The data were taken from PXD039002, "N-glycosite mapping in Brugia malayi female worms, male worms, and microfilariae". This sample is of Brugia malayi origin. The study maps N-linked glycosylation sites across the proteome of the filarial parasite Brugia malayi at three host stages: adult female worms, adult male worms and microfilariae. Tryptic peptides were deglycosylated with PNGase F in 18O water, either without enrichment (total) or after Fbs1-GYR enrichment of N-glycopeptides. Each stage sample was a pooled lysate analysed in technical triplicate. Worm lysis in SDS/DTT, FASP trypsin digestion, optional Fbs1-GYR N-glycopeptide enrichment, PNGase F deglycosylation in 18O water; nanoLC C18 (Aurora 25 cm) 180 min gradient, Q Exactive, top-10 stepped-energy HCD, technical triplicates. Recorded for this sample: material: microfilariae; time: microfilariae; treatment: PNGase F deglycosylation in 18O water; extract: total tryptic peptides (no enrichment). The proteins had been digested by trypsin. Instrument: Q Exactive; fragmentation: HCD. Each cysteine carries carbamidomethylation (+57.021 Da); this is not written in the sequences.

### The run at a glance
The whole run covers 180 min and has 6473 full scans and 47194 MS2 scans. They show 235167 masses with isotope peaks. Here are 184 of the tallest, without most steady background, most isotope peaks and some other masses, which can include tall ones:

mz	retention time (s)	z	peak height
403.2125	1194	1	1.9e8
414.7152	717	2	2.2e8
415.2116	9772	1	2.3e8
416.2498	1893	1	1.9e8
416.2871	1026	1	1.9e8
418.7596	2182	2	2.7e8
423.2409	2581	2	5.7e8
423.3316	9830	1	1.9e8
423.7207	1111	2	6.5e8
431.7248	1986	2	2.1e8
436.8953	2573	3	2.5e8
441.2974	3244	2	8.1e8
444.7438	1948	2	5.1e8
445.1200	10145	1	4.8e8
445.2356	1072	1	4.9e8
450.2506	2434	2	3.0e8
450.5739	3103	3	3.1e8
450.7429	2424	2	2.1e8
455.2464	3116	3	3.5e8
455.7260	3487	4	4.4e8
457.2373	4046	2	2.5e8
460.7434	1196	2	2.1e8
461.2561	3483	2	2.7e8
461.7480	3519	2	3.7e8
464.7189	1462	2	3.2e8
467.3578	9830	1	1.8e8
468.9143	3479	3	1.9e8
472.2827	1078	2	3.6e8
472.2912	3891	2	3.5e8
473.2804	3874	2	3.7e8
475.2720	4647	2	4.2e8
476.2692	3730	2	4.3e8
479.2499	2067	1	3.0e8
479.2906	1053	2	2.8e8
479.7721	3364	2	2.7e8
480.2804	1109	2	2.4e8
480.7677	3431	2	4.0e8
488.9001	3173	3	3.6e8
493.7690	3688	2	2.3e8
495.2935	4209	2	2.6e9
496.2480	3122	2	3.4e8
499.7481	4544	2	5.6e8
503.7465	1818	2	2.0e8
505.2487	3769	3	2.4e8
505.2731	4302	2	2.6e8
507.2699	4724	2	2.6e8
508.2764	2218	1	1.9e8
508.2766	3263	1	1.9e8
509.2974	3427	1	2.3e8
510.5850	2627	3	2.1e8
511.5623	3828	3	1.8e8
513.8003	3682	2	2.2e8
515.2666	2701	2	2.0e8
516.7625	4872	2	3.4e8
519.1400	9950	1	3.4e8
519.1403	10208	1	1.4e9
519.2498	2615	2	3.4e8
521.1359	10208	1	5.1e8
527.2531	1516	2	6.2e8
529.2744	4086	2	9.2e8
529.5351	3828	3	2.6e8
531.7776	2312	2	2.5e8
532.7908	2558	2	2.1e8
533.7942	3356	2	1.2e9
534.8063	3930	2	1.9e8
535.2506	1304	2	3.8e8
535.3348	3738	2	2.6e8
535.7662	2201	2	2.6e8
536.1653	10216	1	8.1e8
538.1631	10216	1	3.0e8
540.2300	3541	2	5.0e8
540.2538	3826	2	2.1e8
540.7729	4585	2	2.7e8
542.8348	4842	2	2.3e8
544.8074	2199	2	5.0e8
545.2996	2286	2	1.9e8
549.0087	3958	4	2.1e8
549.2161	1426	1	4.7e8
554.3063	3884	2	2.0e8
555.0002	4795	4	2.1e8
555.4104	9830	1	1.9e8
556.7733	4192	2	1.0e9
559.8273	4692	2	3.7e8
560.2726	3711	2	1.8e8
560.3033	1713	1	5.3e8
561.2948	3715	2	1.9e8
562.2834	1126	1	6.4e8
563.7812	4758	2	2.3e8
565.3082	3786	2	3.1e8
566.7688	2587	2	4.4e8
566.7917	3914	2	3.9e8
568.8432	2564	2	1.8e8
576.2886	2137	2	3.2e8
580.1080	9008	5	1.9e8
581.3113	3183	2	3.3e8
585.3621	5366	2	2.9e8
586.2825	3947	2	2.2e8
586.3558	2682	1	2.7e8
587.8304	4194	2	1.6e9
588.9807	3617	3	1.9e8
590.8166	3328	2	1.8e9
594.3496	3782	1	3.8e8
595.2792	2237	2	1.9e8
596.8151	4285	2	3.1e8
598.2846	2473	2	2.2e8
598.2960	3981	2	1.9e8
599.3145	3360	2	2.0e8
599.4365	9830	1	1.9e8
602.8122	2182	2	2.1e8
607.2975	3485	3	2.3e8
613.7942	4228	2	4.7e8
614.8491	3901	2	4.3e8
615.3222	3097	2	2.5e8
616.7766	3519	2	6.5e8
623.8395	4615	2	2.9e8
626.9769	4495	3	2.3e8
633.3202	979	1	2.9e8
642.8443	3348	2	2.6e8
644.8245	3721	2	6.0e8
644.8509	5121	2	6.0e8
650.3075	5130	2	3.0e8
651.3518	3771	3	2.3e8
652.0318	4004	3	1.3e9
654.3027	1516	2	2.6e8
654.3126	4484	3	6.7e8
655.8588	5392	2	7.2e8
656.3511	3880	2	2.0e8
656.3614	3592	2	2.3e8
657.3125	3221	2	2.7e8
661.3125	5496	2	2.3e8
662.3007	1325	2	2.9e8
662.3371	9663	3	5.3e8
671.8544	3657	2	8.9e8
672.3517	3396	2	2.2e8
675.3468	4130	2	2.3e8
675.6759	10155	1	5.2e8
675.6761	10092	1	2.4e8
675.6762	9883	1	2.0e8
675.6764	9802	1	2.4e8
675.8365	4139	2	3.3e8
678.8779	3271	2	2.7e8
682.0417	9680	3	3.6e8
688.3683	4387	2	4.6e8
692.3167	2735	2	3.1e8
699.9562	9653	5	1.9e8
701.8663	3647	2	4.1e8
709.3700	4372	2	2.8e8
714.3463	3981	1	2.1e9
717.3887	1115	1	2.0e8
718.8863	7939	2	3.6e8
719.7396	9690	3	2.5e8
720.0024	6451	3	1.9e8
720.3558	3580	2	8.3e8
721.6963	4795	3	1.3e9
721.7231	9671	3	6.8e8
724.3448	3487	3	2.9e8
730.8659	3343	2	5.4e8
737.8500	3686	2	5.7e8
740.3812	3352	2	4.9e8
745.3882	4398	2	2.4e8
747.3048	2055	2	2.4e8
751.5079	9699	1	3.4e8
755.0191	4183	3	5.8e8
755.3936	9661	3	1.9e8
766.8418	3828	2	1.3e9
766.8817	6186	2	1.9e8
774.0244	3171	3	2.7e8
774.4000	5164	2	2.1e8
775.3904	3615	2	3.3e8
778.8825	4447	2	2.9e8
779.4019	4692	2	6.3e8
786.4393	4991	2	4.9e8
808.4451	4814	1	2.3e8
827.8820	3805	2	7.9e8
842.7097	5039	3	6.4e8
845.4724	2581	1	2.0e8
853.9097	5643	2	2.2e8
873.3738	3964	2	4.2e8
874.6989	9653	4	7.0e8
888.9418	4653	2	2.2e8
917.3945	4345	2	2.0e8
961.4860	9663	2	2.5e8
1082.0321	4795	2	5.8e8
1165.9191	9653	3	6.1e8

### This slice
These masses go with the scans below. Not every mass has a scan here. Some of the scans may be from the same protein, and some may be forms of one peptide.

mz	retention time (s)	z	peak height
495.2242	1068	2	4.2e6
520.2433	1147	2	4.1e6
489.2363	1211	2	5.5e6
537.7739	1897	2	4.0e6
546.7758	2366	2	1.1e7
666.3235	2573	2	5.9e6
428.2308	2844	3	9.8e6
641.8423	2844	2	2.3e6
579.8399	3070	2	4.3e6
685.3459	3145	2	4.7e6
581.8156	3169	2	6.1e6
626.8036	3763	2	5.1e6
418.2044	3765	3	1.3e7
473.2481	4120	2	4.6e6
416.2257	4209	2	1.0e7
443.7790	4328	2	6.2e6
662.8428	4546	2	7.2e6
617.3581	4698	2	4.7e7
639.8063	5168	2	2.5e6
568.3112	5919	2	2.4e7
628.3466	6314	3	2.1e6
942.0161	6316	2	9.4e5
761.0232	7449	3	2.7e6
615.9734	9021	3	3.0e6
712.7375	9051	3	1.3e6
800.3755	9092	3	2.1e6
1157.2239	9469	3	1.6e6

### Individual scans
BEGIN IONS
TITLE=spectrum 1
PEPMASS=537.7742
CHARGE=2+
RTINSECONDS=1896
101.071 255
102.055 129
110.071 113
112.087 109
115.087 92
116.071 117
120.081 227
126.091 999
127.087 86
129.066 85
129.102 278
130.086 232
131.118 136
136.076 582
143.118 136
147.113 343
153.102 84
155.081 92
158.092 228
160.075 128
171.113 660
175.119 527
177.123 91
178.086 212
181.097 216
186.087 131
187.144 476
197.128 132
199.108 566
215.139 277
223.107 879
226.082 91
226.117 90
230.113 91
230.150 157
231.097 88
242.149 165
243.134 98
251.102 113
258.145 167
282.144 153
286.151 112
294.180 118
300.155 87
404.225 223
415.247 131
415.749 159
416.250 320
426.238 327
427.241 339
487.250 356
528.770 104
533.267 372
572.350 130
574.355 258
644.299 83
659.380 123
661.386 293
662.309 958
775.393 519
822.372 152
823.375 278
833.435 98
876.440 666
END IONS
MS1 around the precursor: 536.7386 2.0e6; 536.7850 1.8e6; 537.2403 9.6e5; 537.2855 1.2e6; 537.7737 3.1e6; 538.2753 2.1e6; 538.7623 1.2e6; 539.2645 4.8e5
Annotated peaks: y(5) 662.309; y(7) 876.440; a(2) 171.113; b(2) 199.108; y(1) 175.119; y(6) 775.393; y(4) 533.267; y(8)++ 487.250; imm Q 101.071; y(1)-NH3 158.092; y(3) 404.225; b(2)-H2O 181.097; b(3)-H2O 282.144; imm E 102.055; y(2)-NH3 286.151; imm R-NH3 112.087; parent-H2O++ 528.770; b(3) 300.155; y(5)-H2O 644.299
Assignment: TPTIEETQR, probability 0.99
From: Bm7169, isoform g; Bm7169, isoform h (Bm7169, A0A4E9FUD2)

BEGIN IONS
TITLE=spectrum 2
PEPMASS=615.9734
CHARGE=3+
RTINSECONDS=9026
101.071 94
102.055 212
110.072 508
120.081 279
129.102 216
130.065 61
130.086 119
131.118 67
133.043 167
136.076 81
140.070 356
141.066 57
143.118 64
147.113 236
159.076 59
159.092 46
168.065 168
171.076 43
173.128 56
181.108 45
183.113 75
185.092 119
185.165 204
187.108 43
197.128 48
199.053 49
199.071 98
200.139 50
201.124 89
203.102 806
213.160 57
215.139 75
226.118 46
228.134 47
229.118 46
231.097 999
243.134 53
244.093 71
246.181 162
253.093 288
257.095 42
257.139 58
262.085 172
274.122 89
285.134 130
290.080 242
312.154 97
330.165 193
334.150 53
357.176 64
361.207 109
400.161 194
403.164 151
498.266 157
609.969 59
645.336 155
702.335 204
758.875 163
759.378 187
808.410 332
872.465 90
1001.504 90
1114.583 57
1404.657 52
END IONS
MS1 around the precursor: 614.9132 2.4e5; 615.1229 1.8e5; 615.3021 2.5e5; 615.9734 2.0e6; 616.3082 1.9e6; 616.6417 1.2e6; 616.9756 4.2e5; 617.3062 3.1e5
Annotated peaks: b(2) 231.097; a(2) 203.102; imm H 110.072; y(13)++ 808.410; internal HD 253.093; imm F 120.081; internal CE 290.080; y(1) 147.113; y(1)-H2O 129.102; imm E 102.055; internal VI-CO 185.165; y(11)++ 702.335; internal FHD 400.161; b(3) 330.165; y(12)++ isotope 759.378; internal CE-CO 262.085; imm C(cam) 133.043; y(12)++ 758.875; y(2) 246.181; y(4) 498.266; y(5) 645.336; internal ICE 403.164; internal FH 285.134; y(1)-NH3 130.086; y(3) 361.207; b(3)-H2O 312.154; y(8) 1001.504; y(7) 872.465; internal IC 274.122; internal EV-CO 201.124; internal EL-CO 215.139; internal EN 244.093; internal LEN 357.176; parent-H2O+++ 609.969; internal FH-CO 257.139; internal VI 213.160; y(9) 1114.583; internal EL 243.134; internal NI-CO 200.139; internal NI 228.134; internal EV 229.118; y(3)++ 181.108
Assignment: TEVICELENIFHDVK, probability 0.98
From: Bm9779 (Bm9779, A0A0H5S6C4)

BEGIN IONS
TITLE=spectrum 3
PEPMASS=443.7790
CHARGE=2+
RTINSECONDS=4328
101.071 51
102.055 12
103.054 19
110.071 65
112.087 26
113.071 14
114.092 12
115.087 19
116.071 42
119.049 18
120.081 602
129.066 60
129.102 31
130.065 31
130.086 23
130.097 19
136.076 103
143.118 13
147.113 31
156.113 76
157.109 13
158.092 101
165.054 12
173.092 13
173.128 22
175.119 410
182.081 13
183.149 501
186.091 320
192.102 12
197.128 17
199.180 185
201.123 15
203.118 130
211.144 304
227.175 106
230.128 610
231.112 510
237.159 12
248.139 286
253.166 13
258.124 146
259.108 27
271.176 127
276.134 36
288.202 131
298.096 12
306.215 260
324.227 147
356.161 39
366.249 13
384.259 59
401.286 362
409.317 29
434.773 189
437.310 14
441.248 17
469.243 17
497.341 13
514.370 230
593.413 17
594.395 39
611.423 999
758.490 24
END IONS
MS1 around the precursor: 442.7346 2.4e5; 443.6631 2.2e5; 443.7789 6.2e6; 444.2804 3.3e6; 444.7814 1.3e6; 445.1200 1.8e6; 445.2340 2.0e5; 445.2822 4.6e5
Annotated peaks: y(5) 611.423; imm F 120.081; internal PI-CO 183.149; y(1) 175.119; y(3) 401.286; internal PI 211.144; a(2) 248.139; y(5)++ 306.215; y(4) 514.370; parent-H2O++ 434.773; internal IL-CO 199.180; internal PIL 324.227; b(2)-H2O 258.124; y(2) 288.202; y(2)-NH3 271.176; internal IL 227.175; y(1)-NH3 158.092; y(3)-NH3 384.259; a(1) 101.071; b(3)-NH3 356.161; y(5)-NH3 594.395; b(2) 276.134; b(2)-NH3 259.108; imm R-NH3 112.087; y(6) 758.490; b(4)-NH3 469.243; internal PILI 437.310; y(1)-H2O 157.109; y(4)-NH3 497.341
Assignment: QFPILIR, probability 0.98
From: NADH dehydrogenase [ubiquinone] 1 alpha subcomplex subunit 2 (Bm6962, A0A0J9XKE0)

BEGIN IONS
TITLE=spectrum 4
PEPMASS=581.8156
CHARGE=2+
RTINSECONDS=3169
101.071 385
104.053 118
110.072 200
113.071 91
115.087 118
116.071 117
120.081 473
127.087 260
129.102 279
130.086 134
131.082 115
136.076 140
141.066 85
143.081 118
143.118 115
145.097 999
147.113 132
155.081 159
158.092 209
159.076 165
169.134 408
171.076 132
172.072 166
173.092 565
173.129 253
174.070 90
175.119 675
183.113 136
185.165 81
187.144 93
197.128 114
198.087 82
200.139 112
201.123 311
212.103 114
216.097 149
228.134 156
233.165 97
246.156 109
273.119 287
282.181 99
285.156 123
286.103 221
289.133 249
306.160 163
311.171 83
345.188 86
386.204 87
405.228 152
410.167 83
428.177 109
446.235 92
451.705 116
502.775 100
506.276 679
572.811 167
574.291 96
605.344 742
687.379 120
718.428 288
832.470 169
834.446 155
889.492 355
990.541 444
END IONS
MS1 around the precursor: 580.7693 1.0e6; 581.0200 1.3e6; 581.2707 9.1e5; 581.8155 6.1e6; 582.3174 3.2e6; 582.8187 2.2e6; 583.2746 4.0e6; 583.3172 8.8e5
Annotated peaks: a(2) 145.097; y(5) 605.344; y(4) 506.276; y(1) 175.119; b(2) 173.092; y(9) 990.541; y(8) 889.492; internal VT 201.123; y(6) 718.428; internal TGN 273.119; internal VT-CO 173.129; y(2)-NH3 289.133; y(1)-NH3 158.092; y(7) 832.470; parent-H2O++ 572.811; internal GN 172.072; internal TG 159.076; y(2) 306.160; b(2)-H2O 155.081; internal NL 228.134; y(3) 405.228; internal VT-H2O 183.113; internal GNL 285.156; imm M 104.053; internal TG-CO 131.082; internal NL-CO 200.139; b(5)-NH3 428.177; internal TGNL 386.204; internal TG-H2O 141.066
Assignment: TATGNLVTVMR, probability 0.99
From: Bm7169, isoform g; Bm7169, isoform h (Bm7169, A0A4E9FUD2)

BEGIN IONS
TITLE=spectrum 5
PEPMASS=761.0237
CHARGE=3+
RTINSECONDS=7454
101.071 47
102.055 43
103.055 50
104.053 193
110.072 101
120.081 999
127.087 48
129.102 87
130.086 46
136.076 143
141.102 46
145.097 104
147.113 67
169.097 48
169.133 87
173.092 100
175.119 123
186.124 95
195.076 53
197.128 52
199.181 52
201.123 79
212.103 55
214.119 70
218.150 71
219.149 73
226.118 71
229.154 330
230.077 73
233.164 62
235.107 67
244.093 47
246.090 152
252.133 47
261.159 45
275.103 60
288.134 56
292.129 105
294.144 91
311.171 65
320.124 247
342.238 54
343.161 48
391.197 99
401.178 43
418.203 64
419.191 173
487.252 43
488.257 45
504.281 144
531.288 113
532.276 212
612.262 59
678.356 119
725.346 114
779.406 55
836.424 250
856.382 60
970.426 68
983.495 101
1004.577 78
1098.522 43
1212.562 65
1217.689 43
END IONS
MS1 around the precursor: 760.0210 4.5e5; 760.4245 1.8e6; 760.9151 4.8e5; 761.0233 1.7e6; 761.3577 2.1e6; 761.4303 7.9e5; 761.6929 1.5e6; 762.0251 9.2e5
Annotated peaks: imm F 120.081; y(7) 836.424; internal DFG 320.124; imm M 104.053; internal MN 246.090; y(1) 175.119; y(5) 678.356; b(7) 725.346; y(4) 531.288; y(8) 983.495; internal NV-CO 186.124; b(3)-NH3 294.144; internal PV-CO 169.133; internal ND 230.077; internal NV 214.119; b(9) 970.426; b(3) 311.171; y(10) 1212.562; y(3) 418.203; internal FL-CO 233.164; b(8) 856.382; b(6) 612.262; b(2) 212.103; y(6) 779.406; b(2)-NH3 195.076; internal PV 197.128; internal NE 244.093; internal FL 261.159; imm E 102.055; y(9) 1098.522; y(3)-NH3 401.178
Assignment: NPVEDGIMNVNDFGTFLNER, probability 0.99
From: Large ribosomal subunit protein eL22 (bma-rpl-22.1, A0A0K0J5W1)

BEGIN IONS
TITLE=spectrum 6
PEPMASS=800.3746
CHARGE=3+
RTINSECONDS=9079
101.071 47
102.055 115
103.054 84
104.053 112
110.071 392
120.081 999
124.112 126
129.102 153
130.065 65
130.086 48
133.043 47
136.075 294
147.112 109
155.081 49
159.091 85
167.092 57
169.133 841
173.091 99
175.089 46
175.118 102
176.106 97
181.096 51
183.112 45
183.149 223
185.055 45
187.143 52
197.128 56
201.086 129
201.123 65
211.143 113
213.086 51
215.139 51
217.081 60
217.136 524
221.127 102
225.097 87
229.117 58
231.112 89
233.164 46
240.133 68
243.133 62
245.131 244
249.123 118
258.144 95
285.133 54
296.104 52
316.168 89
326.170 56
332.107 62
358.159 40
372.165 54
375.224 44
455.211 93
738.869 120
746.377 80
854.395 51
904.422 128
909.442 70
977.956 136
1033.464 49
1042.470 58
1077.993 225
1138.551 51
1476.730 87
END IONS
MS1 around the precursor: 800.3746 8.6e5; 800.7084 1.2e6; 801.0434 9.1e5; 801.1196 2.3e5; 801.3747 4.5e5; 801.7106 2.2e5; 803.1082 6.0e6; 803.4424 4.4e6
Annotated peaks: imm F 120.081; a(2) 217.136; imm H 110.071; imm Y 136.075; b(2) 245.131; y(18)++ 1077.993; internal PL-CO 183.149; y(1)-H2O 129.102; y(16)++ 977.956; internal AE 201.086; y(15)++ 904.422; y(12)++ 738.869; internal FT 249.123; imm E 102.055; internal PL 211.143; imm M 104.053; y(1) 147.112; internal FT-CO 221.127; internal AE-CO 173.091; y(2)-H2O 258.144; internal DPLE 455.211; b(3) 316.168; internal FT-H2O 231.112; y(12) 1476.730; internal SH 225.097; y(6) 746.377; y(7) 909.442; internal DL-CO 201.123; internal TDD 332.107; internal LE 243.133; internal TD 217.081; y(17)++ 1042.470; internal DL 229.117; internal DPL 326.170; internal SHF 372.165; internal HF 285.133; internal LE-CO 215.139; internal DP 213.086; y(17)-H2O++ 1033.464; y(1)-NH3 130.086; y(3) 375.224; internal LED 358.159
Assignment: LMAEFTDDPLEDLYSHFVEK, probability 0.90
From: Bm7169, isoform g; Bm7169, isoform h (Bm7169, A0A4E9FUD2)

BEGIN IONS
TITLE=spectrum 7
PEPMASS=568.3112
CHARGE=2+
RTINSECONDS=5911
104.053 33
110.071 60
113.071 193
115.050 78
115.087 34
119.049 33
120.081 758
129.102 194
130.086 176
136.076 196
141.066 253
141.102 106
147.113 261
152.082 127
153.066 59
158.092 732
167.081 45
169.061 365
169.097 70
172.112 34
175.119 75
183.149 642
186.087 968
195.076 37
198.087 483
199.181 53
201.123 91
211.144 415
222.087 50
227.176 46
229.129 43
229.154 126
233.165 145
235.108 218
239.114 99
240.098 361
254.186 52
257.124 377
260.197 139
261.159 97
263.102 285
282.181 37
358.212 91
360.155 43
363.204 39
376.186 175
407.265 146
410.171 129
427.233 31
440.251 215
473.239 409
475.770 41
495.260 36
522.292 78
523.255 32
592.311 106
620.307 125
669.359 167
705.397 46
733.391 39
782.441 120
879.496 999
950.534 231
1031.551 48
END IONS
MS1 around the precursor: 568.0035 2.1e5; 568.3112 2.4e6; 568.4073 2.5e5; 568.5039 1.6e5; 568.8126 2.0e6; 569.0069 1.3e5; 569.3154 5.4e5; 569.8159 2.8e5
Annotated peaks: y(7) 879.496; b(2) 186.087; imm F 120.081; a(2) 158.092; internal PL-CO 183.149; internal PL 211.144; internal PLFD 473.239; b(3) 257.124; b(2)-NH3 169.061; b(3)-NH3 240.098; internal FD 263.102; y(1) 147.113; y(8) 950.534; internal FD-CO 235.108; y(7)++ 440.251; y(1)-H2O 129.102; y(1)-NH3 130.086; internal LFD 376.186; y(5) 669.359; y(3) 407.265; internal LF-CO 233.165; y(2) 260.197; internal FDF 410.171; internal PLFDF 620.307; y(6) 782.441; internal AP-CO 141.102; b(3)-H2O 239.114; internal LF 261.159; internal PLF 358.212; y(4) 522.292; internal AP 169.097; a(3) 229.129; y(8)++ 475.770; internal PLFDFL 733.391; internal APL 282.181; internal LFDF 523.255
Assignment: NAAPLFDFLK, probability 0.99
From: Glutathione peroxidase (Bm5237, A0A4E9FJY0)

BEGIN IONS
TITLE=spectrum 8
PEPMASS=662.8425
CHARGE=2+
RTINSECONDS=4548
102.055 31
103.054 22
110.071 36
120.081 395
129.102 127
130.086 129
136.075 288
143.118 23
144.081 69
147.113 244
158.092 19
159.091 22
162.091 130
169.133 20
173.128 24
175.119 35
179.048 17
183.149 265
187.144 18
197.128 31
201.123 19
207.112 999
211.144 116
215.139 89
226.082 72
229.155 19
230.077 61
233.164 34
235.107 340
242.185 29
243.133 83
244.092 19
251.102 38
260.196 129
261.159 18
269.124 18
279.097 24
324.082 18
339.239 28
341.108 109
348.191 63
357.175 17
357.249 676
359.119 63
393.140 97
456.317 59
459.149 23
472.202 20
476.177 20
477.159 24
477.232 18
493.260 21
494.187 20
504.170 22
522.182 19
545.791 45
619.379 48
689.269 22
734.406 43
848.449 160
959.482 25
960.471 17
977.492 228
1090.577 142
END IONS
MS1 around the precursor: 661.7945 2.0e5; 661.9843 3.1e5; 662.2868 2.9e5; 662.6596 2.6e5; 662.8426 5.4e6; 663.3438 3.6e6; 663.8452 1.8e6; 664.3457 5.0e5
Annotated peaks: a(2) 207.112; y(3) 357.249; imm F 120.081; b(2) 235.107; imm Y 136.075; internal PL-CO 183.149; y(1) 147.113; y(8) 977.492; y(7) 848.449; y(9) 1090.577; y(2) 260.196; y(1)-NH3 130.086; y(1)-H2O 129.102; internal PL 211.144; internal END-H2O 341.108; internal NDY 393.140; internal IE-CO 215.139; internal IE 243.133; internal EN-H2O 226.082; internal END 359.119; b(3) 348.191; internal ND 230.077; y(4) 456.317; y(5) 619.379; y(9)++ 545.791; y(6) 734.406; internal DY-CO 251.102; internal FI-CO 233.164; imm E 102.055; internal VP 197.128; y(2)-H2O 242.185; y(3)-H2O 339.239; y(8)-H2O 959.482; internal DY 279.097; b(6)-NH3 689.269; internal IEND 472.202; internal VP-CO 169.133; internal EN 244.092; internal ENDY 522.182; b(4) 477.232; internal FI 261.159; internal IEN 357.175; y(8)-NH3 960.471
Assignment: SFIENDYVPLK, probability 0.99
From: NADH dehydrogenase [ubiquinone] 1 alpha subcomplex subunit 2 (Bm6962, A0A0J9XKE0)

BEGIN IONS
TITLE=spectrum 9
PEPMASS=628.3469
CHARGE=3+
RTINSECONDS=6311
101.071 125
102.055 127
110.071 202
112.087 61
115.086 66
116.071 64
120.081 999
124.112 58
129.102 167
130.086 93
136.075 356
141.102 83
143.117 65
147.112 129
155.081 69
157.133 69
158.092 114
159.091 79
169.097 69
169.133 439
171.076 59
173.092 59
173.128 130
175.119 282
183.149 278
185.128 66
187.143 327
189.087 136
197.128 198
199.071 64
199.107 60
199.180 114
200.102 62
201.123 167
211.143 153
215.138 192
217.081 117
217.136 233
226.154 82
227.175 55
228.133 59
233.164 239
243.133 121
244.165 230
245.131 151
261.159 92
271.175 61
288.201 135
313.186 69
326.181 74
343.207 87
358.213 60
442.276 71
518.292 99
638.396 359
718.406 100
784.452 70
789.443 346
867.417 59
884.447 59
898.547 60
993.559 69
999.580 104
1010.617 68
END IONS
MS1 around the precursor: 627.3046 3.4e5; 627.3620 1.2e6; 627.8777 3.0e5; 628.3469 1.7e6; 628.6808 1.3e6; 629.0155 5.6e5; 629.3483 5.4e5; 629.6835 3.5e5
Annotated peaks: imm F 120.081; y(6) 638.396; y(1) 175.119; a(2) 189.087; imm E 102.055; imm Q 101.071; b(2) 217.081; y(1)-NH3 158.092; y(3) 343.207; y(3)-NH3 326.181; y(4) 442.276; b(2)-H2O 199.071; y(5)++ 271.175; imm R-NH3 112.087; y(8) 898.547; internal FLP 358.213
Assignment: SESETQPLIFLPVVPAR, probability 0.90
From: Bm7169, isoform g; Bm7169, isoform h (Bm7169, A0A4E9FUD2)

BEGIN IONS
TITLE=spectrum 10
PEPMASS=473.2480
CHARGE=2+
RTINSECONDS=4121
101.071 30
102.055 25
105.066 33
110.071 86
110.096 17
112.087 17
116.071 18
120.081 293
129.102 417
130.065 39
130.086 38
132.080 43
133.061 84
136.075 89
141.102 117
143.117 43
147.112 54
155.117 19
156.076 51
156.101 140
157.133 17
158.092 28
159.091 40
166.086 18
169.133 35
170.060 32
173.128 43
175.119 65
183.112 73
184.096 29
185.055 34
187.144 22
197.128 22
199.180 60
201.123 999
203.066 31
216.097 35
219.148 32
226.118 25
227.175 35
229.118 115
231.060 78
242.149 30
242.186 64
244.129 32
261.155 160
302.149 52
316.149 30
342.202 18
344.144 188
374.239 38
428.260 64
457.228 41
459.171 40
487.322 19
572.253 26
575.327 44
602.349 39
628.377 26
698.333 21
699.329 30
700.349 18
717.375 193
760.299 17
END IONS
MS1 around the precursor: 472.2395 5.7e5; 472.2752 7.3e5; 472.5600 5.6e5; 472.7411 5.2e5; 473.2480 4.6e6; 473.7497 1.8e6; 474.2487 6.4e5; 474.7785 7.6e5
Annotated peaks: a(2) 201.123; y(6) 717.375; b(3) 344.144; y(2) 261.155; b(2) 229.118; y(1) 133.061; internal DD 231.060; internal LK 242.186; internal LL-CO 199.180; internal IDDL 457.228; b(4) 459.171; y(5) 602.349; y(3) 374.239; internal LL 227.175; y(2)-NH3 244.129; internal DD-CO 203.066; a(3) 316.149; b(5) 572.253; y(4) 487.322; y(6)-NH3 700.349; internal DLL 342.202
Assignment: DIDDLLKN, probability 0.99
From: Glutathione peroxidase (Bm5237, A0A4E9FJY0)

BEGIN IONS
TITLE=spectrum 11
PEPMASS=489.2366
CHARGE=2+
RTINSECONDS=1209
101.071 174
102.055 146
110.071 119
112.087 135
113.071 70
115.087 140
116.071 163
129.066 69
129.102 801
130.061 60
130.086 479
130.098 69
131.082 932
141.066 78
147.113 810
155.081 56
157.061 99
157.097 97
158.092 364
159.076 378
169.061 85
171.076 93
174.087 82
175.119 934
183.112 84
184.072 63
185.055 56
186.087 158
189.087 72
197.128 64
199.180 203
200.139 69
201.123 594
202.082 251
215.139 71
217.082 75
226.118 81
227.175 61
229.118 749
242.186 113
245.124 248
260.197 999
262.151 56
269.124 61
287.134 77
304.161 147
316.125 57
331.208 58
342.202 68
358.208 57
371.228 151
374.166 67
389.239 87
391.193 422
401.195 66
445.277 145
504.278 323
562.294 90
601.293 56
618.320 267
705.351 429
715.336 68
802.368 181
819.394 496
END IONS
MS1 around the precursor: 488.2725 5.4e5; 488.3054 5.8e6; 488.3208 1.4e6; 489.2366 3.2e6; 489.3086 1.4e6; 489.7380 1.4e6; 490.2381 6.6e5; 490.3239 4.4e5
Annotated peaks: y(1) 175.119; a(2) 131.082; y(7) 819.394; y(6) 705.351; y(3) 391.193; b(2) 159.076; y(1)-NH3 158.092; y(4) 504.278; y(5) 618.320; a(3) 245.124; y(7)-NH3 802.368; y(2) 304.161; imm E 102.055; imm R-NH3 112.087; b(2)-H2O 141.066; y(2)-NH3 287.134; y(3)-NH3 374.166; y(7)-H2O++ 401.195; internal NSN 316.125; y(5)-NH3 601.293
Assignment: SANSNLSER, probability 0.99
From: Bm7169, isoform g; Bm7169, isoform h (Bm7169, A0A4E9FUD2)

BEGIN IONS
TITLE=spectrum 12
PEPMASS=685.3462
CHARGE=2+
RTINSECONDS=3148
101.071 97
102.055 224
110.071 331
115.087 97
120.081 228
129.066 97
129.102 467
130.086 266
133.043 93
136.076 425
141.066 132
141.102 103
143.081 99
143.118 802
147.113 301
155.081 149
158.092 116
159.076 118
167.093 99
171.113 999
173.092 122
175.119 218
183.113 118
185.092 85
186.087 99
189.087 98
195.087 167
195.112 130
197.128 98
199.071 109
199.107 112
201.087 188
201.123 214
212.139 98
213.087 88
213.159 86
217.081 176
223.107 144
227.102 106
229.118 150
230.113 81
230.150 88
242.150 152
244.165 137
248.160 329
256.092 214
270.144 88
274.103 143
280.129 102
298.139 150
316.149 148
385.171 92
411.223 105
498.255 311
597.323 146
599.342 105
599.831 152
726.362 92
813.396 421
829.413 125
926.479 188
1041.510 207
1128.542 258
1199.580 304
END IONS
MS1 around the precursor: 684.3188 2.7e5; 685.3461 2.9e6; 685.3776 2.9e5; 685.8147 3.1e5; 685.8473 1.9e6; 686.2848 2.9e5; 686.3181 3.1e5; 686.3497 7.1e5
Annotated peaks: b(2) 171.113; a(2) 143.118; y(1)-H2O 129.102; imm Y 136.076; y(7) 813.396; y(2) 248.160; y(4) 498.255; y(11) 1199.580; y(1) 147.113; y(1)-NH3 130.086; y(10) 1128.542; imm E 102.055; internal ASD-H2O 256.092; internal LS 201.123; y(9) 1041.510; y(8) 926.479; internal SE 217.081; b(3) 242.150; internal SDL-H2O 298.139; internal DL 229.118; internal SDL 316.149; y(5) 597.323; internal ASD 274.103; internal AS-H2O 141.066; internal AS 159.076; internal LS-H2O 183.113; internal SE-H2O 199.071; y(3) 411.223; internal AA 143.081; internal SE-CO 189.087; internal AA-CO 115.087; y(6) 726.362; y(2)-H2O 230.150; internal AAS 230.113
Assignment: VAASDLSEVSYTK, probability 0.99
From: Bm7169, isoform g; Bm7169, isoform h (Bm7169, A0A4E9FUD2)

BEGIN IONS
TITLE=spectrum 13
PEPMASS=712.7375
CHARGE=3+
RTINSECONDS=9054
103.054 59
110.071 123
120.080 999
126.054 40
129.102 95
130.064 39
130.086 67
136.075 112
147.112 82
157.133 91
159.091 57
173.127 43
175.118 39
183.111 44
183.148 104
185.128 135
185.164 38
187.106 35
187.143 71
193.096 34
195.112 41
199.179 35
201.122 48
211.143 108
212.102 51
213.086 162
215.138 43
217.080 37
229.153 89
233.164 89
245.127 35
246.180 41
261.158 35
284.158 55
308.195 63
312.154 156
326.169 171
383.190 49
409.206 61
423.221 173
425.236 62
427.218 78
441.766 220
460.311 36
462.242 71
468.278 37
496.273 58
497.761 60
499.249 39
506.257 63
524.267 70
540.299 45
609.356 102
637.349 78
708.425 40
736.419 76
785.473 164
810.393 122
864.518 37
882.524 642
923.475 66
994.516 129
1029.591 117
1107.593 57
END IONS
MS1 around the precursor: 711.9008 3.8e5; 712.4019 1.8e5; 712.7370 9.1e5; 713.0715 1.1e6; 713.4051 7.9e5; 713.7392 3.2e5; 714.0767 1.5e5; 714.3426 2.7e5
Annotated peaks: imm F 120.080; y(8) 882.524; y(8)++ 441.766; internal PPLD 423.221; internal PLD 326.169; y(7) 785.473; internal PD 213.086; internal PDV 312.154; b(2) 185.128; b(10) 994.516; b(8) 810.393; y(9) 1029.591; internal PL 211.143; internal PL-CO 183.148; internal PDVLAL 609.356; y(1)-H2O 129.102; a(2) 157.133; y(2)-NH3 229.153; internal LF-CO 233.164; y(1) 147.112; internal PPLDTL 637.349; internal PLDT 427.218; internal TL-CO 187.143; internal PPLDT 524.267; y(1)-NH3 130.086; b(9) 923.475; internal PPL 308.195; internal PDVL 425.236; internal PDVLA 496.273; b(11) 1107.593; internal NP 212.102; internal PLDTL 540.299; internal TL 215.138; y(2) 246.180; internal PP 195.112; b(5) 499.249; internal DT 217.080; y(8)-H2O 864.518; y(4) 460.311; internal FP 245.127; internal LF 261.158
Assignment: LAAENPDVLALFPPLDTLVK, probability 0.99
From: Bm7169, isoform g; Bm7169, isoform h (Bm7169, A0A4E9FUD2)

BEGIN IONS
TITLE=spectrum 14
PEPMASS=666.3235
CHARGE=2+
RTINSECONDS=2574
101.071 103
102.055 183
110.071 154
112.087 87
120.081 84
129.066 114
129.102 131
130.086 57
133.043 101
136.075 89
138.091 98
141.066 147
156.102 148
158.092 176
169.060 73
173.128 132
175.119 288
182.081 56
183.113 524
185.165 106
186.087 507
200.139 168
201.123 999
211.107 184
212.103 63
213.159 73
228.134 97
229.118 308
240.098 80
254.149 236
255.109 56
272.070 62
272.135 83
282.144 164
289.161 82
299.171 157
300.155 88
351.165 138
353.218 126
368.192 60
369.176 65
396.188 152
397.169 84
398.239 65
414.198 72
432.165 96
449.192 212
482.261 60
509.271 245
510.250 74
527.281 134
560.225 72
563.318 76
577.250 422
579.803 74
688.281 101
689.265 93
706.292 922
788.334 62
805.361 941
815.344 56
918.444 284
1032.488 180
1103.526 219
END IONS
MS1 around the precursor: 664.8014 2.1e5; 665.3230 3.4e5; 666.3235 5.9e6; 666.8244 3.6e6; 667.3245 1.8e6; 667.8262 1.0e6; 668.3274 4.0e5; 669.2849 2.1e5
Annotated peaks: a(2) 201.123; y(6) 805.361; y(5) 706.292; internal AN 186.087; y(4) 577.250; b(2) 229.118; y(1) 175.119; y(7) 918.444; b(5)-H2O 509.271; y(9) 1103.526; y(3) 449.192; b(2)-H2O 211.107; a(1) 102.055; y(8) 1032.488; y(1)-NH3 158.092; internal NL-CO 200.139; b(3)-H2O 282.144; internal ANL 299.171; b(4)-H2O 396.188; b(5) 527.281; internal LV-CO 185.165; imm Q 101.071; y(5)-H2O 688.281; imm C(cam) 133.043; internal NL 228.134; y(3)-NH3 432.165; y(5)-NH3 689.265; b(3) 300.155; imm R-NH3 112.087; b(4)-NH3 397.169; y(2)-NH3 272.135; y(2) 289.161; b(5)-NH3 510.250; internal LV 213.159; b(4) 414.198; y(4)-NH3 560.225; internal VANL 398.239; y(6)-NH3 788.334
Assignment: EVANLVEQCNR, probability 0.99
From: Bm7169, isoform g; Bm7169, isoform h (Bm7169, A0A4E9FUD2)

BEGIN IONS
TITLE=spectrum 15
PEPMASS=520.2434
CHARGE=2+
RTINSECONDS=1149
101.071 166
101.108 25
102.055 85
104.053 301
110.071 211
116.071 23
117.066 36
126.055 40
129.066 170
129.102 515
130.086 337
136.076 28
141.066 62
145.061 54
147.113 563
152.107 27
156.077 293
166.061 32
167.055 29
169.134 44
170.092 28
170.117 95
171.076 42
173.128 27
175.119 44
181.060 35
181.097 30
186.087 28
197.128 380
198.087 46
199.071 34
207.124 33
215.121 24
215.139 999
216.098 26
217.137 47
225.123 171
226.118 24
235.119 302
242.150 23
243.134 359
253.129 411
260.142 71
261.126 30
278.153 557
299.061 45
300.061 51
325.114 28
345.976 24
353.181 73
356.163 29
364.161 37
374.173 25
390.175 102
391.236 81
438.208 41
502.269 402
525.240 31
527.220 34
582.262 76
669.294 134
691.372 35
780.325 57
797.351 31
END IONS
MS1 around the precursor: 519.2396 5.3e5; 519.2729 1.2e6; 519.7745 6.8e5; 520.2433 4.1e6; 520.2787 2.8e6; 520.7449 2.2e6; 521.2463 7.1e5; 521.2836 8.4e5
Annotated peaks: a(2) 215.139; y(2) 253.129; b(2) 243.134; y(2)-H2O 235.119; y(1) 156.077; imm H 110.071; b(2)-H2O 225.123; imm Q 101.071; y(7) 669.294; y(8)-H2O++ 390.175; a(1) 102.055; y(6) 582.262; b(3)-H2O 353.181; y(8)-NH3 780.325; y(4) 438.208; y(3)-NH3 364.161; y(8) 797.351; y(5) 525.240
Assignment: EIQSGSGQPH, probability 0.99
From: Bm7169, isoform g; Bm7169, isoform h (Bm7169, A0A4E9FUD2)

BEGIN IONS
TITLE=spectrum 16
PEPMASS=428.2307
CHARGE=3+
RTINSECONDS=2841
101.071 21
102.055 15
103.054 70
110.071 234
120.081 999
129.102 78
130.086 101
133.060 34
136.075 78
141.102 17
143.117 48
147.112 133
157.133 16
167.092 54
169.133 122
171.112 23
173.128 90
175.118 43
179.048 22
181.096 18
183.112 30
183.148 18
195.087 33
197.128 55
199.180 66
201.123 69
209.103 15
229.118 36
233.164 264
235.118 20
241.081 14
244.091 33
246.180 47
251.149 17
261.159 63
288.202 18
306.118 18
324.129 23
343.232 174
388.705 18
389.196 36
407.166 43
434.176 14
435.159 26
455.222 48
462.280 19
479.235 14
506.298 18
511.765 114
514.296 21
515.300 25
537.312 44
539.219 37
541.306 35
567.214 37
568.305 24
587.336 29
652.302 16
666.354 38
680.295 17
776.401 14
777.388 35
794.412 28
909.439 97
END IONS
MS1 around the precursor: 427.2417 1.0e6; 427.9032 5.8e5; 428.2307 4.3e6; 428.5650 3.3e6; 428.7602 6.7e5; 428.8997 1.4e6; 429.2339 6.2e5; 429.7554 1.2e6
Annotated peaks: imm F 120.081; a(2) 233.164; imm H 110.071; y(3) 343.232; y(1) 147.112; internal PV-CO 169.133; y(9)++ 511.765; y(1)-NH3 130.086; y(8) 909.439; y(1)-H2O 129.102; internal ID-CO 201.123; b(2) 261.159; internal PV 197.128; internal GH-CO 167.092; y(8)++ 455.222; y(2) 246.180; y(5) 537.312; y(6) 666.354; internal ID 229.118; y(7)-NH3++ 389.196; y(7)-NH3 777.388; internal GH 195.087; internal DQ 244.091; y(7) 794.412; y(10)++ 568.305; internal EGH 324.129; imm Q 101.071; internal HP 235.118; y(4)-H2O 462.280; internal EGH-H2O 306.118; y(7)-H2O++ 388.705; imm E 102.055; y(7)-H2O 776.401
Assignment: FLIDQEGHPVK, probability 0.99
From: Glutathione peroxidase (Bm5237, A0A4E9FJY0)

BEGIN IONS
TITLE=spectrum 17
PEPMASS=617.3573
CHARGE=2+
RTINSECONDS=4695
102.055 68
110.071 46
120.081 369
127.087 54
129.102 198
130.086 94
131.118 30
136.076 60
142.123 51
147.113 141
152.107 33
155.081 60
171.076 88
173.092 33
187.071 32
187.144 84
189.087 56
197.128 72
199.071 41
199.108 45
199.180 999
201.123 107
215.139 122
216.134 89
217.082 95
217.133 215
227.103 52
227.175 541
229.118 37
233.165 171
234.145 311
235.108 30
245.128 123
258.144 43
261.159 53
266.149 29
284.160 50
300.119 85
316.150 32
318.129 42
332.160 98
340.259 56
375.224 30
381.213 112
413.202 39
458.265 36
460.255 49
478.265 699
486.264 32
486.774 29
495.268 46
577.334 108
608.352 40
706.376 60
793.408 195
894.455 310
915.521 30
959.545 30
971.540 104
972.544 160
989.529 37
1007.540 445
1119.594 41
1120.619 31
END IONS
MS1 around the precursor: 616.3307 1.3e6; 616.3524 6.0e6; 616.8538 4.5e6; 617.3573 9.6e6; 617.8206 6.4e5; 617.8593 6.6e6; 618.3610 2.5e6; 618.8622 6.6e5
Annotated peaks: a(2) 199.180; y(4) 478.265; b(2) 227.175; y(9) 1007.540; imm F 120.081; y(2) 234.145; y(8) 894.455; internal PF-CO 217.133; y(1)-H2O 129.102; y(7) 793.408; y(1) 147.113; internal PF 245.128; internal LT 215.139; y(3) 381.213; y(5) 577.334; internal EV-CO 201.123; internal PFS 332.160; internal SE 217.082; y(1)-NH3 130.086; y(2)-H2O 216.134; internal TS-H2O 171.076; internal TSE-H2O 300.119; internal LT-CO 187.144; internal VP 197.128; imm E 102.055; y(6) 706.376; internal TS 189.087; b(3) 340.259; y(4)-H2O 460.255; y(9)-H2O++ 495.268; internal TSE 318.129; internal SE-H2O 199.071; parent-H2O++ 608.352; internal SEVP 413.202; internal EV 229.118; y(9)-H2O 989.529; internal SEV 316.150; y(10) 1120.619; internal FS 235.108
Assignment: LILTSEVPFSK, probability 0.99
From: Large ribosomal subunit protein eL22 (bma-rpl-22.1, A0A0K0J5W1)

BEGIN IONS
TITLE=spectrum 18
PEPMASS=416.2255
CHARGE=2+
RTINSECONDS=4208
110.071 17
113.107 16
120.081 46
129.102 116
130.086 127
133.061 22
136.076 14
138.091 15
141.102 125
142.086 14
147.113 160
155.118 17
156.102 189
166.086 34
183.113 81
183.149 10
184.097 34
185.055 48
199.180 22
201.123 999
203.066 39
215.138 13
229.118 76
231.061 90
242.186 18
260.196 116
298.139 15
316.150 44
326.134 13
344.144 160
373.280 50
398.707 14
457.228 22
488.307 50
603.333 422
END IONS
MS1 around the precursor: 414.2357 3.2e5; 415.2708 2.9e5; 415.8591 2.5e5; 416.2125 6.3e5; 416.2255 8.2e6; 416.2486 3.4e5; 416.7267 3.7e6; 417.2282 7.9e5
Compared with scan 10, this peptide measures about 114.04 Da lighter. Recurring here: that scan's b(2) and b(3). Moved by the same mass: that scan's y(2) to 147.113 (y(1) here), y(3) to 260.196 (y(2) here), y(4) to 373.280 (y(3) here), y(5) to 488.307 (y(4) here), y(6) to 603.333 (y(5) here).
Annotated peaks: a(2) 201.123; y(5) 603.333; b(3) 344.144; y(1) 147.113; y(1)-NH3 130.086; y(2) 260.196; y(1)-H2O 129.102; internal DD 231.061; b(2) 229.118; y(4) 488.307; y(3) 373.280; a(3) 316.150; internal DD-CO 203.066; internal IDDL 457.228; y(2)-H2O 242.186; b(3)-H2O 326.134
Assignment: DIDDLLK, probability 0.90 / DLDDLIK, probability 0.10
The sequence fits with Ile and with Leu.
From: Glutathione peroxidase (Bm5237, A0A4E9FJY0)

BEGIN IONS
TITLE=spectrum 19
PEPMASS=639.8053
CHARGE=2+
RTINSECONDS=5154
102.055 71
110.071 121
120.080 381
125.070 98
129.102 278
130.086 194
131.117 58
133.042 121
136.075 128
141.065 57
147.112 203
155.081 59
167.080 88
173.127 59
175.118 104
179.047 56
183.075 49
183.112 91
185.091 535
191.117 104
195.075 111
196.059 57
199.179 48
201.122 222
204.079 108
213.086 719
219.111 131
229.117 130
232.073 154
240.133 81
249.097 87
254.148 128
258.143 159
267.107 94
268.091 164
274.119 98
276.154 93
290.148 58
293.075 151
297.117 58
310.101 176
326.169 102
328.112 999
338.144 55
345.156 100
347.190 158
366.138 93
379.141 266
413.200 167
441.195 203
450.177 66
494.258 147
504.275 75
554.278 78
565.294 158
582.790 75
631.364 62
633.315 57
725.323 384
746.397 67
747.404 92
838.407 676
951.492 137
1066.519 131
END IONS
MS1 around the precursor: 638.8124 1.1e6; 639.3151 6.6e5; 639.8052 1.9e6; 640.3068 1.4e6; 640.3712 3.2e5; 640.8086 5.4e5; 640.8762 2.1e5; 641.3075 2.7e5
Annotated peaks: b(3) 328.112; b(2) 213.086; y(7) 838.407; a(2) 185.091; y(6) 725.323; imm F 120.080; y(1)-H2O 129.102; internal CAF 379.141; internal DI-CO 201.122; b(4) 441.195; y(1) 147.112; y(1)-NH3 130.086; b(3)-H2O 310.101; a(4) 413.200; y(2)-H2O 258.143; y(5) 565.294; y(3) 347.190; internal CA 232.073; y(4) 494.258; y(8) 951.492; internal AF 219.111; y(9) 1066.519; internal DI 229.117; imm C(cam) 133.042; b(2)-H2O 195.075; internal CA-CO 204.079; internal AF-CO 191.117; internal PDI 326.169; internal LCA 345.156; internal LC 274.119; y(2) 276.154; b(5) 554.278; imm E 102.055; internal CAFA 450.177; internal AFA 290.148
Assignment: DPDILCAFAEK, probability 0.99
From: Dystroglycan 1 (Bma-dgn-1, A0A0H5S3V8)

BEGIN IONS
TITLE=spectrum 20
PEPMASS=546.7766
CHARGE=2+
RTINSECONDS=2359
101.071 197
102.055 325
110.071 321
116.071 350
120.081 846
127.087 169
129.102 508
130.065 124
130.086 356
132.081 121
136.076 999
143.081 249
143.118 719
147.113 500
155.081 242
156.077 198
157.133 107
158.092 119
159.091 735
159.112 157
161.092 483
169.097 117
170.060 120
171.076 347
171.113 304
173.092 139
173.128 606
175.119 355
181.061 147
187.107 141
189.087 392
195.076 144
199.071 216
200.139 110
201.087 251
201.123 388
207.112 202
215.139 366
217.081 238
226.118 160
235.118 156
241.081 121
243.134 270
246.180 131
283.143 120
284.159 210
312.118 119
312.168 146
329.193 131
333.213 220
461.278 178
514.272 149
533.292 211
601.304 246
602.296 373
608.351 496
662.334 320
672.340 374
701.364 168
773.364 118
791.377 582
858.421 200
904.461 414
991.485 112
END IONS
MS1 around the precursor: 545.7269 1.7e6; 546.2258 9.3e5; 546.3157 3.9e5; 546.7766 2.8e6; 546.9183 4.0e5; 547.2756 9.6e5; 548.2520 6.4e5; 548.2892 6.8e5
Annotated peaks: y(7) 791.377; y(1)-H2O 129.102; y(1) 147.113; a(2) 161.092; y(8) 904.461; b(2) 189.087; y(1)-NH3 130.086; b(2)-H2O 171.076; imm E 102.055; y(6) 662.334; y(3) 333.213; y(5) 533.292; b(3)-H2O 284.159; y(2) 246.180; y(7)-H2O 773.364; y(9) 991.485
Assignment: TSLEEAESVK, probability 0.99
From: Bm7169, isoform g; Bm7169, isoform h (Bm7169, A0A4E9FUD2)

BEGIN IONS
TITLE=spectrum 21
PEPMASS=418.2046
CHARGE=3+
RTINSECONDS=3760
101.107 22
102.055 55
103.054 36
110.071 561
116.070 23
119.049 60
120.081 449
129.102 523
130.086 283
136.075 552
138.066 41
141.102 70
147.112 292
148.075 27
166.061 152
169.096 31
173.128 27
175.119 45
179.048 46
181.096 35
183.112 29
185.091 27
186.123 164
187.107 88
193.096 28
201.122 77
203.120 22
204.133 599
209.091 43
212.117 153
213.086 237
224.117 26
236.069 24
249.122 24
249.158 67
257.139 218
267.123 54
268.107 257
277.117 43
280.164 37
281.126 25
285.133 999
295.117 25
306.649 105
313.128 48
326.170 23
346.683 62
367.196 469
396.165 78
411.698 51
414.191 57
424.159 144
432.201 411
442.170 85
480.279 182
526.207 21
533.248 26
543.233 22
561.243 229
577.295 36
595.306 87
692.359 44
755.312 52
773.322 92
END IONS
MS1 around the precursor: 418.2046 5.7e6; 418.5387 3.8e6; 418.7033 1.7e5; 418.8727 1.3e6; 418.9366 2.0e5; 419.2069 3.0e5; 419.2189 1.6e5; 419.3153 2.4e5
Annotated peaks: b(2) 285.133; y(2) 204.133; imm H 110.071; imm Y 136.075; y(1)-H2O 129.102; y(3) 367.196; imm F 120.081; b(3) 432.201; y(1) 147.112; y(1)-NH3 130.086; internal PD 213.086; b(4) 561.243; a(2) 257.139; y(4) 480.279; y(2)-H2O 186.123; b(6) 773.322; y(2)-NH3 187.107; y(5) 595.306; y(6)++ 346.683; b(3)-H2O 414.191; imm E 102.055; b(2)-H2O 267.123; b(6)-H2O 755.312; y(6) 692.359; internal FE 277.117; y(5)-H2O 577.295; internal PD-CO 185.091; a(4) 533.248; b(4)++ 281.126; internal FE-CO 249.122; internal PDL 326.170; imm K 101.107; b(4)-H2O 543.233
Assignment: FHFEPDLYGK, probability 0.99
From: Glutathione peroxidase (Bm5237, A0A4E9FJY0)

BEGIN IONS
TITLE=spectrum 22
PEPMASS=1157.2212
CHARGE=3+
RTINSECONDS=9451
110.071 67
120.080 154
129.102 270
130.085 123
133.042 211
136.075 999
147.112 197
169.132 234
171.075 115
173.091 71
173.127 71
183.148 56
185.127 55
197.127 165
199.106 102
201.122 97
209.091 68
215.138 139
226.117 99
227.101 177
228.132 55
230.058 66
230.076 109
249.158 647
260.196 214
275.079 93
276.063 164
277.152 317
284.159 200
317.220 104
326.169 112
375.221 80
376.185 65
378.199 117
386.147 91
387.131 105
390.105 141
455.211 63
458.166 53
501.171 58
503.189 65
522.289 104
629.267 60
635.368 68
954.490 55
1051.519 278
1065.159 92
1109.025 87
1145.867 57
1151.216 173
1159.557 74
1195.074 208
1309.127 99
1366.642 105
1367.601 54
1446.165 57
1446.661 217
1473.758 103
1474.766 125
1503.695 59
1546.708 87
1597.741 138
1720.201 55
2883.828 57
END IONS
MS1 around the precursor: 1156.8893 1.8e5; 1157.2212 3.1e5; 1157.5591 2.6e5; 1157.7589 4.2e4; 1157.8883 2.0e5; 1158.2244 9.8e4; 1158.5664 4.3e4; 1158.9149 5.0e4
Annotated peaks: imm Y 136.075; a(2) 249.158; b(2) 277.152; y(18)++ 1051.519; y(1)-H2O 129.102; internal PV-CO 169.132; y(25)++ 1446.661; y(2) 260.196; imm C(cam) 133.042; y(21)++ 1195.074; y(1) 147.112; internal PE 227.101; parent-H2O+++ 1151.216; internal PV 197.127; internal CD 276.063; imm F 120.080; internal LT 215.138; y(1)-NH3 130.085; b(3) 378.199; internal PVE 326.169; y(24)++ 1366.642; internal PEC 387.131; y(4) 522.289; internal PE-CO 199.106; y(23)++ 1309.127; internal SL 201.122; internal CN 275.079; y(28)+++ 1065.159; y(19)++ 1109.025; y(27)++ 1546.708; y(3) 375.221; y(20)++ 1159.557; internal SL-CO 173.127; internal AT 173.091; y(5) 635.368; internal PE-H2O 209.091; internal IFD 376.185; internal PVEE 455.211; internal PECNK 629.267; internal PECN 501.171; internal IA 185.127
Assignment: YLTSLCDN[+0.9840]IATDPECNKPVEELAAEIFDLK, probability 0.95
From: Bm7169, isoform g; Bm7169, isoform h (Bm7169, A0A4E9FUD2)

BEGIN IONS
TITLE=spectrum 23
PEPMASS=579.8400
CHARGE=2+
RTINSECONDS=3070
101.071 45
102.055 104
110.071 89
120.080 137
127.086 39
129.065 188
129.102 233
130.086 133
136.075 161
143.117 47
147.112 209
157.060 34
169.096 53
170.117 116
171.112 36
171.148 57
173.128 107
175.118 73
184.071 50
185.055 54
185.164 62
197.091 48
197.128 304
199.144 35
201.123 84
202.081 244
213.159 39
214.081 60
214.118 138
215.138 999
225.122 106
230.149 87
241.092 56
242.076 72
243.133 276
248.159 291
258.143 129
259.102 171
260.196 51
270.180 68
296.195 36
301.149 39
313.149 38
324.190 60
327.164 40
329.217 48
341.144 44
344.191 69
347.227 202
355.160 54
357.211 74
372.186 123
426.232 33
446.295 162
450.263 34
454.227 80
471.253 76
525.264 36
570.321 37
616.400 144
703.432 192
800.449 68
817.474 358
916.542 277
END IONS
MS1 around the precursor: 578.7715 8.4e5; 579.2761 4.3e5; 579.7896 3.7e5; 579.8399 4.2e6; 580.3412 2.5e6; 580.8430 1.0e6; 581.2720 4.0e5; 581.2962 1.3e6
Annotated peaks: a(2) 215.138; y(8) 817.474; y(2) 248.159; y(9) 916.542; b(2) 243.133; internal NS 202.081; y(1)-H2O 129.102; y(1) 147.112; y(3) 347.227; y(7) 703.432; internal NSG 259.102; y(4) 446.295; y(6) 616.400; internal VN 214.118; y(1)-NH3 130.086; internal SGI 258.143; internal NSGI 372.186; internal VT-CO 173.128; b(2)-H2O 225.122; a(1) 102.055; y(2)-H2O 230.149; internal VT 201.123; internal SGIV 357.211; y(8)-NH3 800.449; internal GIV 270.180; internal IV-CO 185.164; b(3)-H2O 324.190; internal VV-CO 171.148; internal NSG-H2O 241.092; internal NS-H2O 184.071; y(3)-H2O 329.217; internal GI-CO 143.117; internal VNS 301.149; internal IV 213.159; internal GI 171.112; b(5)-H2O 525.264; internal VV 199.144; y(9)-NH3++ 450.263
Assignment: EIVNSGIVVTK, probability 0.99
From: Bm7169, isoform g; Bm7169, isoform h (Bm7169, A0A4E9FUD2)

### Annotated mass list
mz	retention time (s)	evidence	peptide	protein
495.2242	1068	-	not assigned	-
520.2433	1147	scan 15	EIQSGSGQPH	Bm7169, isoform g; Bm7169, isoform h (A0A4E9FUD2)
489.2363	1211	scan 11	SANSNLSER	Bm7169, isoform g; Bm7169, isoform h (A0A4E9FUD2)
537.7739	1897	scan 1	TPTIEETQR	Bm7169, isoform g; Bm7169, isoform h (A0A4E9FUD2)
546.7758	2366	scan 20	TSLEEAESVK	Bm7169, isoform g; Bm7169, isoform h (A0A4E9FUD2)
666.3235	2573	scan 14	EVANLVEQCNR	Bm7169, isoform g; Bm7169, isoform h (A0A4E9FUD2)
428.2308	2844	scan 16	FLIDQEGHPVK	Glutathione peroxidase (A0A4E9FJY0)
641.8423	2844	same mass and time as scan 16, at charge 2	FLIDQEGHPVK	Glutathione peroxidase (A0A4E9FJY0)
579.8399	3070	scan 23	EIVNSGIVVTK	Bm7169, isoform g; Bm7169, isoform h (A0A4E9FUD2)
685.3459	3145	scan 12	VAASDLSEVSYTK	Bm7169, isoform g; Bm7169, isoform h (A0A4E9FUD2)
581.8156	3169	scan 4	TATGNLVTVMR	Bm7169, isoform g; Bm7169, isoform h (A0A4E9FUD2)
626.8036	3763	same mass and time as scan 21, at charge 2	FHFEPDLYGK	Glutathione peroxidase (A0A4E9FJY0)
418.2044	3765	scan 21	FHFEPDLYGK	Glutathione peroxidase (A0A4E9FJY0)
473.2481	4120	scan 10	DIDDLLKN	Glutathione peroxidase (A0A4E9FJY0)
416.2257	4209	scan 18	DIDDLLK	Glutathione peroxidase (A0A4E9FJY0)
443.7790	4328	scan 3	QFPILIR	NADH dehydrogenase [ubiquinone] 1 alpha subcomplex subunit 2 (A0A0J9XKE0)
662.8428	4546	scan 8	SFIENDYVPLK	NADH dehydrogenase [ubiquinone] 1 alpha subcomplex subunit 2 (A0A0J9XKE0)
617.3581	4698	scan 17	LILTSEVPFSK	bma-rpl-22.1
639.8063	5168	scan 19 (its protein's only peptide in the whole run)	DPDILCAFAEK	Bma-dgn-1 (rests on one peptide)
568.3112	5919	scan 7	NAAPLFDFLK	Glutathione peroxidase (A0A4E9FJY0)
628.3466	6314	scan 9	SESETQPLIFLPVVPAR	Bm7169, isoform g; Bm7169, isoform h (A0A4E9FUD2)
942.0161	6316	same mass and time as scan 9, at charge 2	SESETQPLIFLPVVPAR	Bm7169, isoform g; Bm7169, isoform h (A0A4E9FUD2)
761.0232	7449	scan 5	NPVEDGIMNVNDFGTFLNER	bma-rpl-22.1
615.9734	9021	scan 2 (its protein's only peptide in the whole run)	TEVICELENIFHDVK	Bm9779 (A0A0H5S6C4) (rests on one peptide)
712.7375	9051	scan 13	LAAENPDVLALFPPLDTLVK	Bm7169, isoform g; Bm7169, isoform h (A0A4E9FUD2)
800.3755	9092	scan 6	LMAEFTDDPLEDLYSHFVEK	Bm7169, isoform g; Bm7169, isoform h (A0A4E9FUD2)
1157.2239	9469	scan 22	YLTSLCDN[+0.9840]IATDPECNKPVEELAAEIFDLK	Bm7169, isoform g; Bm7169, isoform h (A0A4E9FUD2)

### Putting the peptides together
- Scans 1, 4, 6, 9, 11, 12, 13, 14, 15, 20, 22 and 23: 12 peptides of Bm7169, isoform g; Bm7169, isoform h (Bm7169, A0A4E9FUD2). These scans cover residues 182-194, 244-283, 642-652, 667-676, 722-762, 789-805, 962-972, 993-1001, 1065-1073 and 1084-1093 of its 1176 residues.
- Scans 3 and 8: 2 peptides of NADH dehydrogenase [ubiquinone] 1 alpha subcomplex subunit 2 (Bm6962, A0A0J9XKE0). These scans cover residues 34-44 and 49-55 of its 99 residues.
- Scans 5 and 17: 2 peptides of Large ribosomal subunit protein eL22 (bma-rpl-22.1, A0A0K0J5W1). These scans cover residues 40-59 and 83-93 of its 151 residues.
- Scans 7, 10, 16, 18 and 21: 5 peptides of Glutathione peroxidase (Bm5237, A0A4E9FJY0). These scans cover residues 110-119, 126-135, 153-163 and 177-184 of its 184 residues.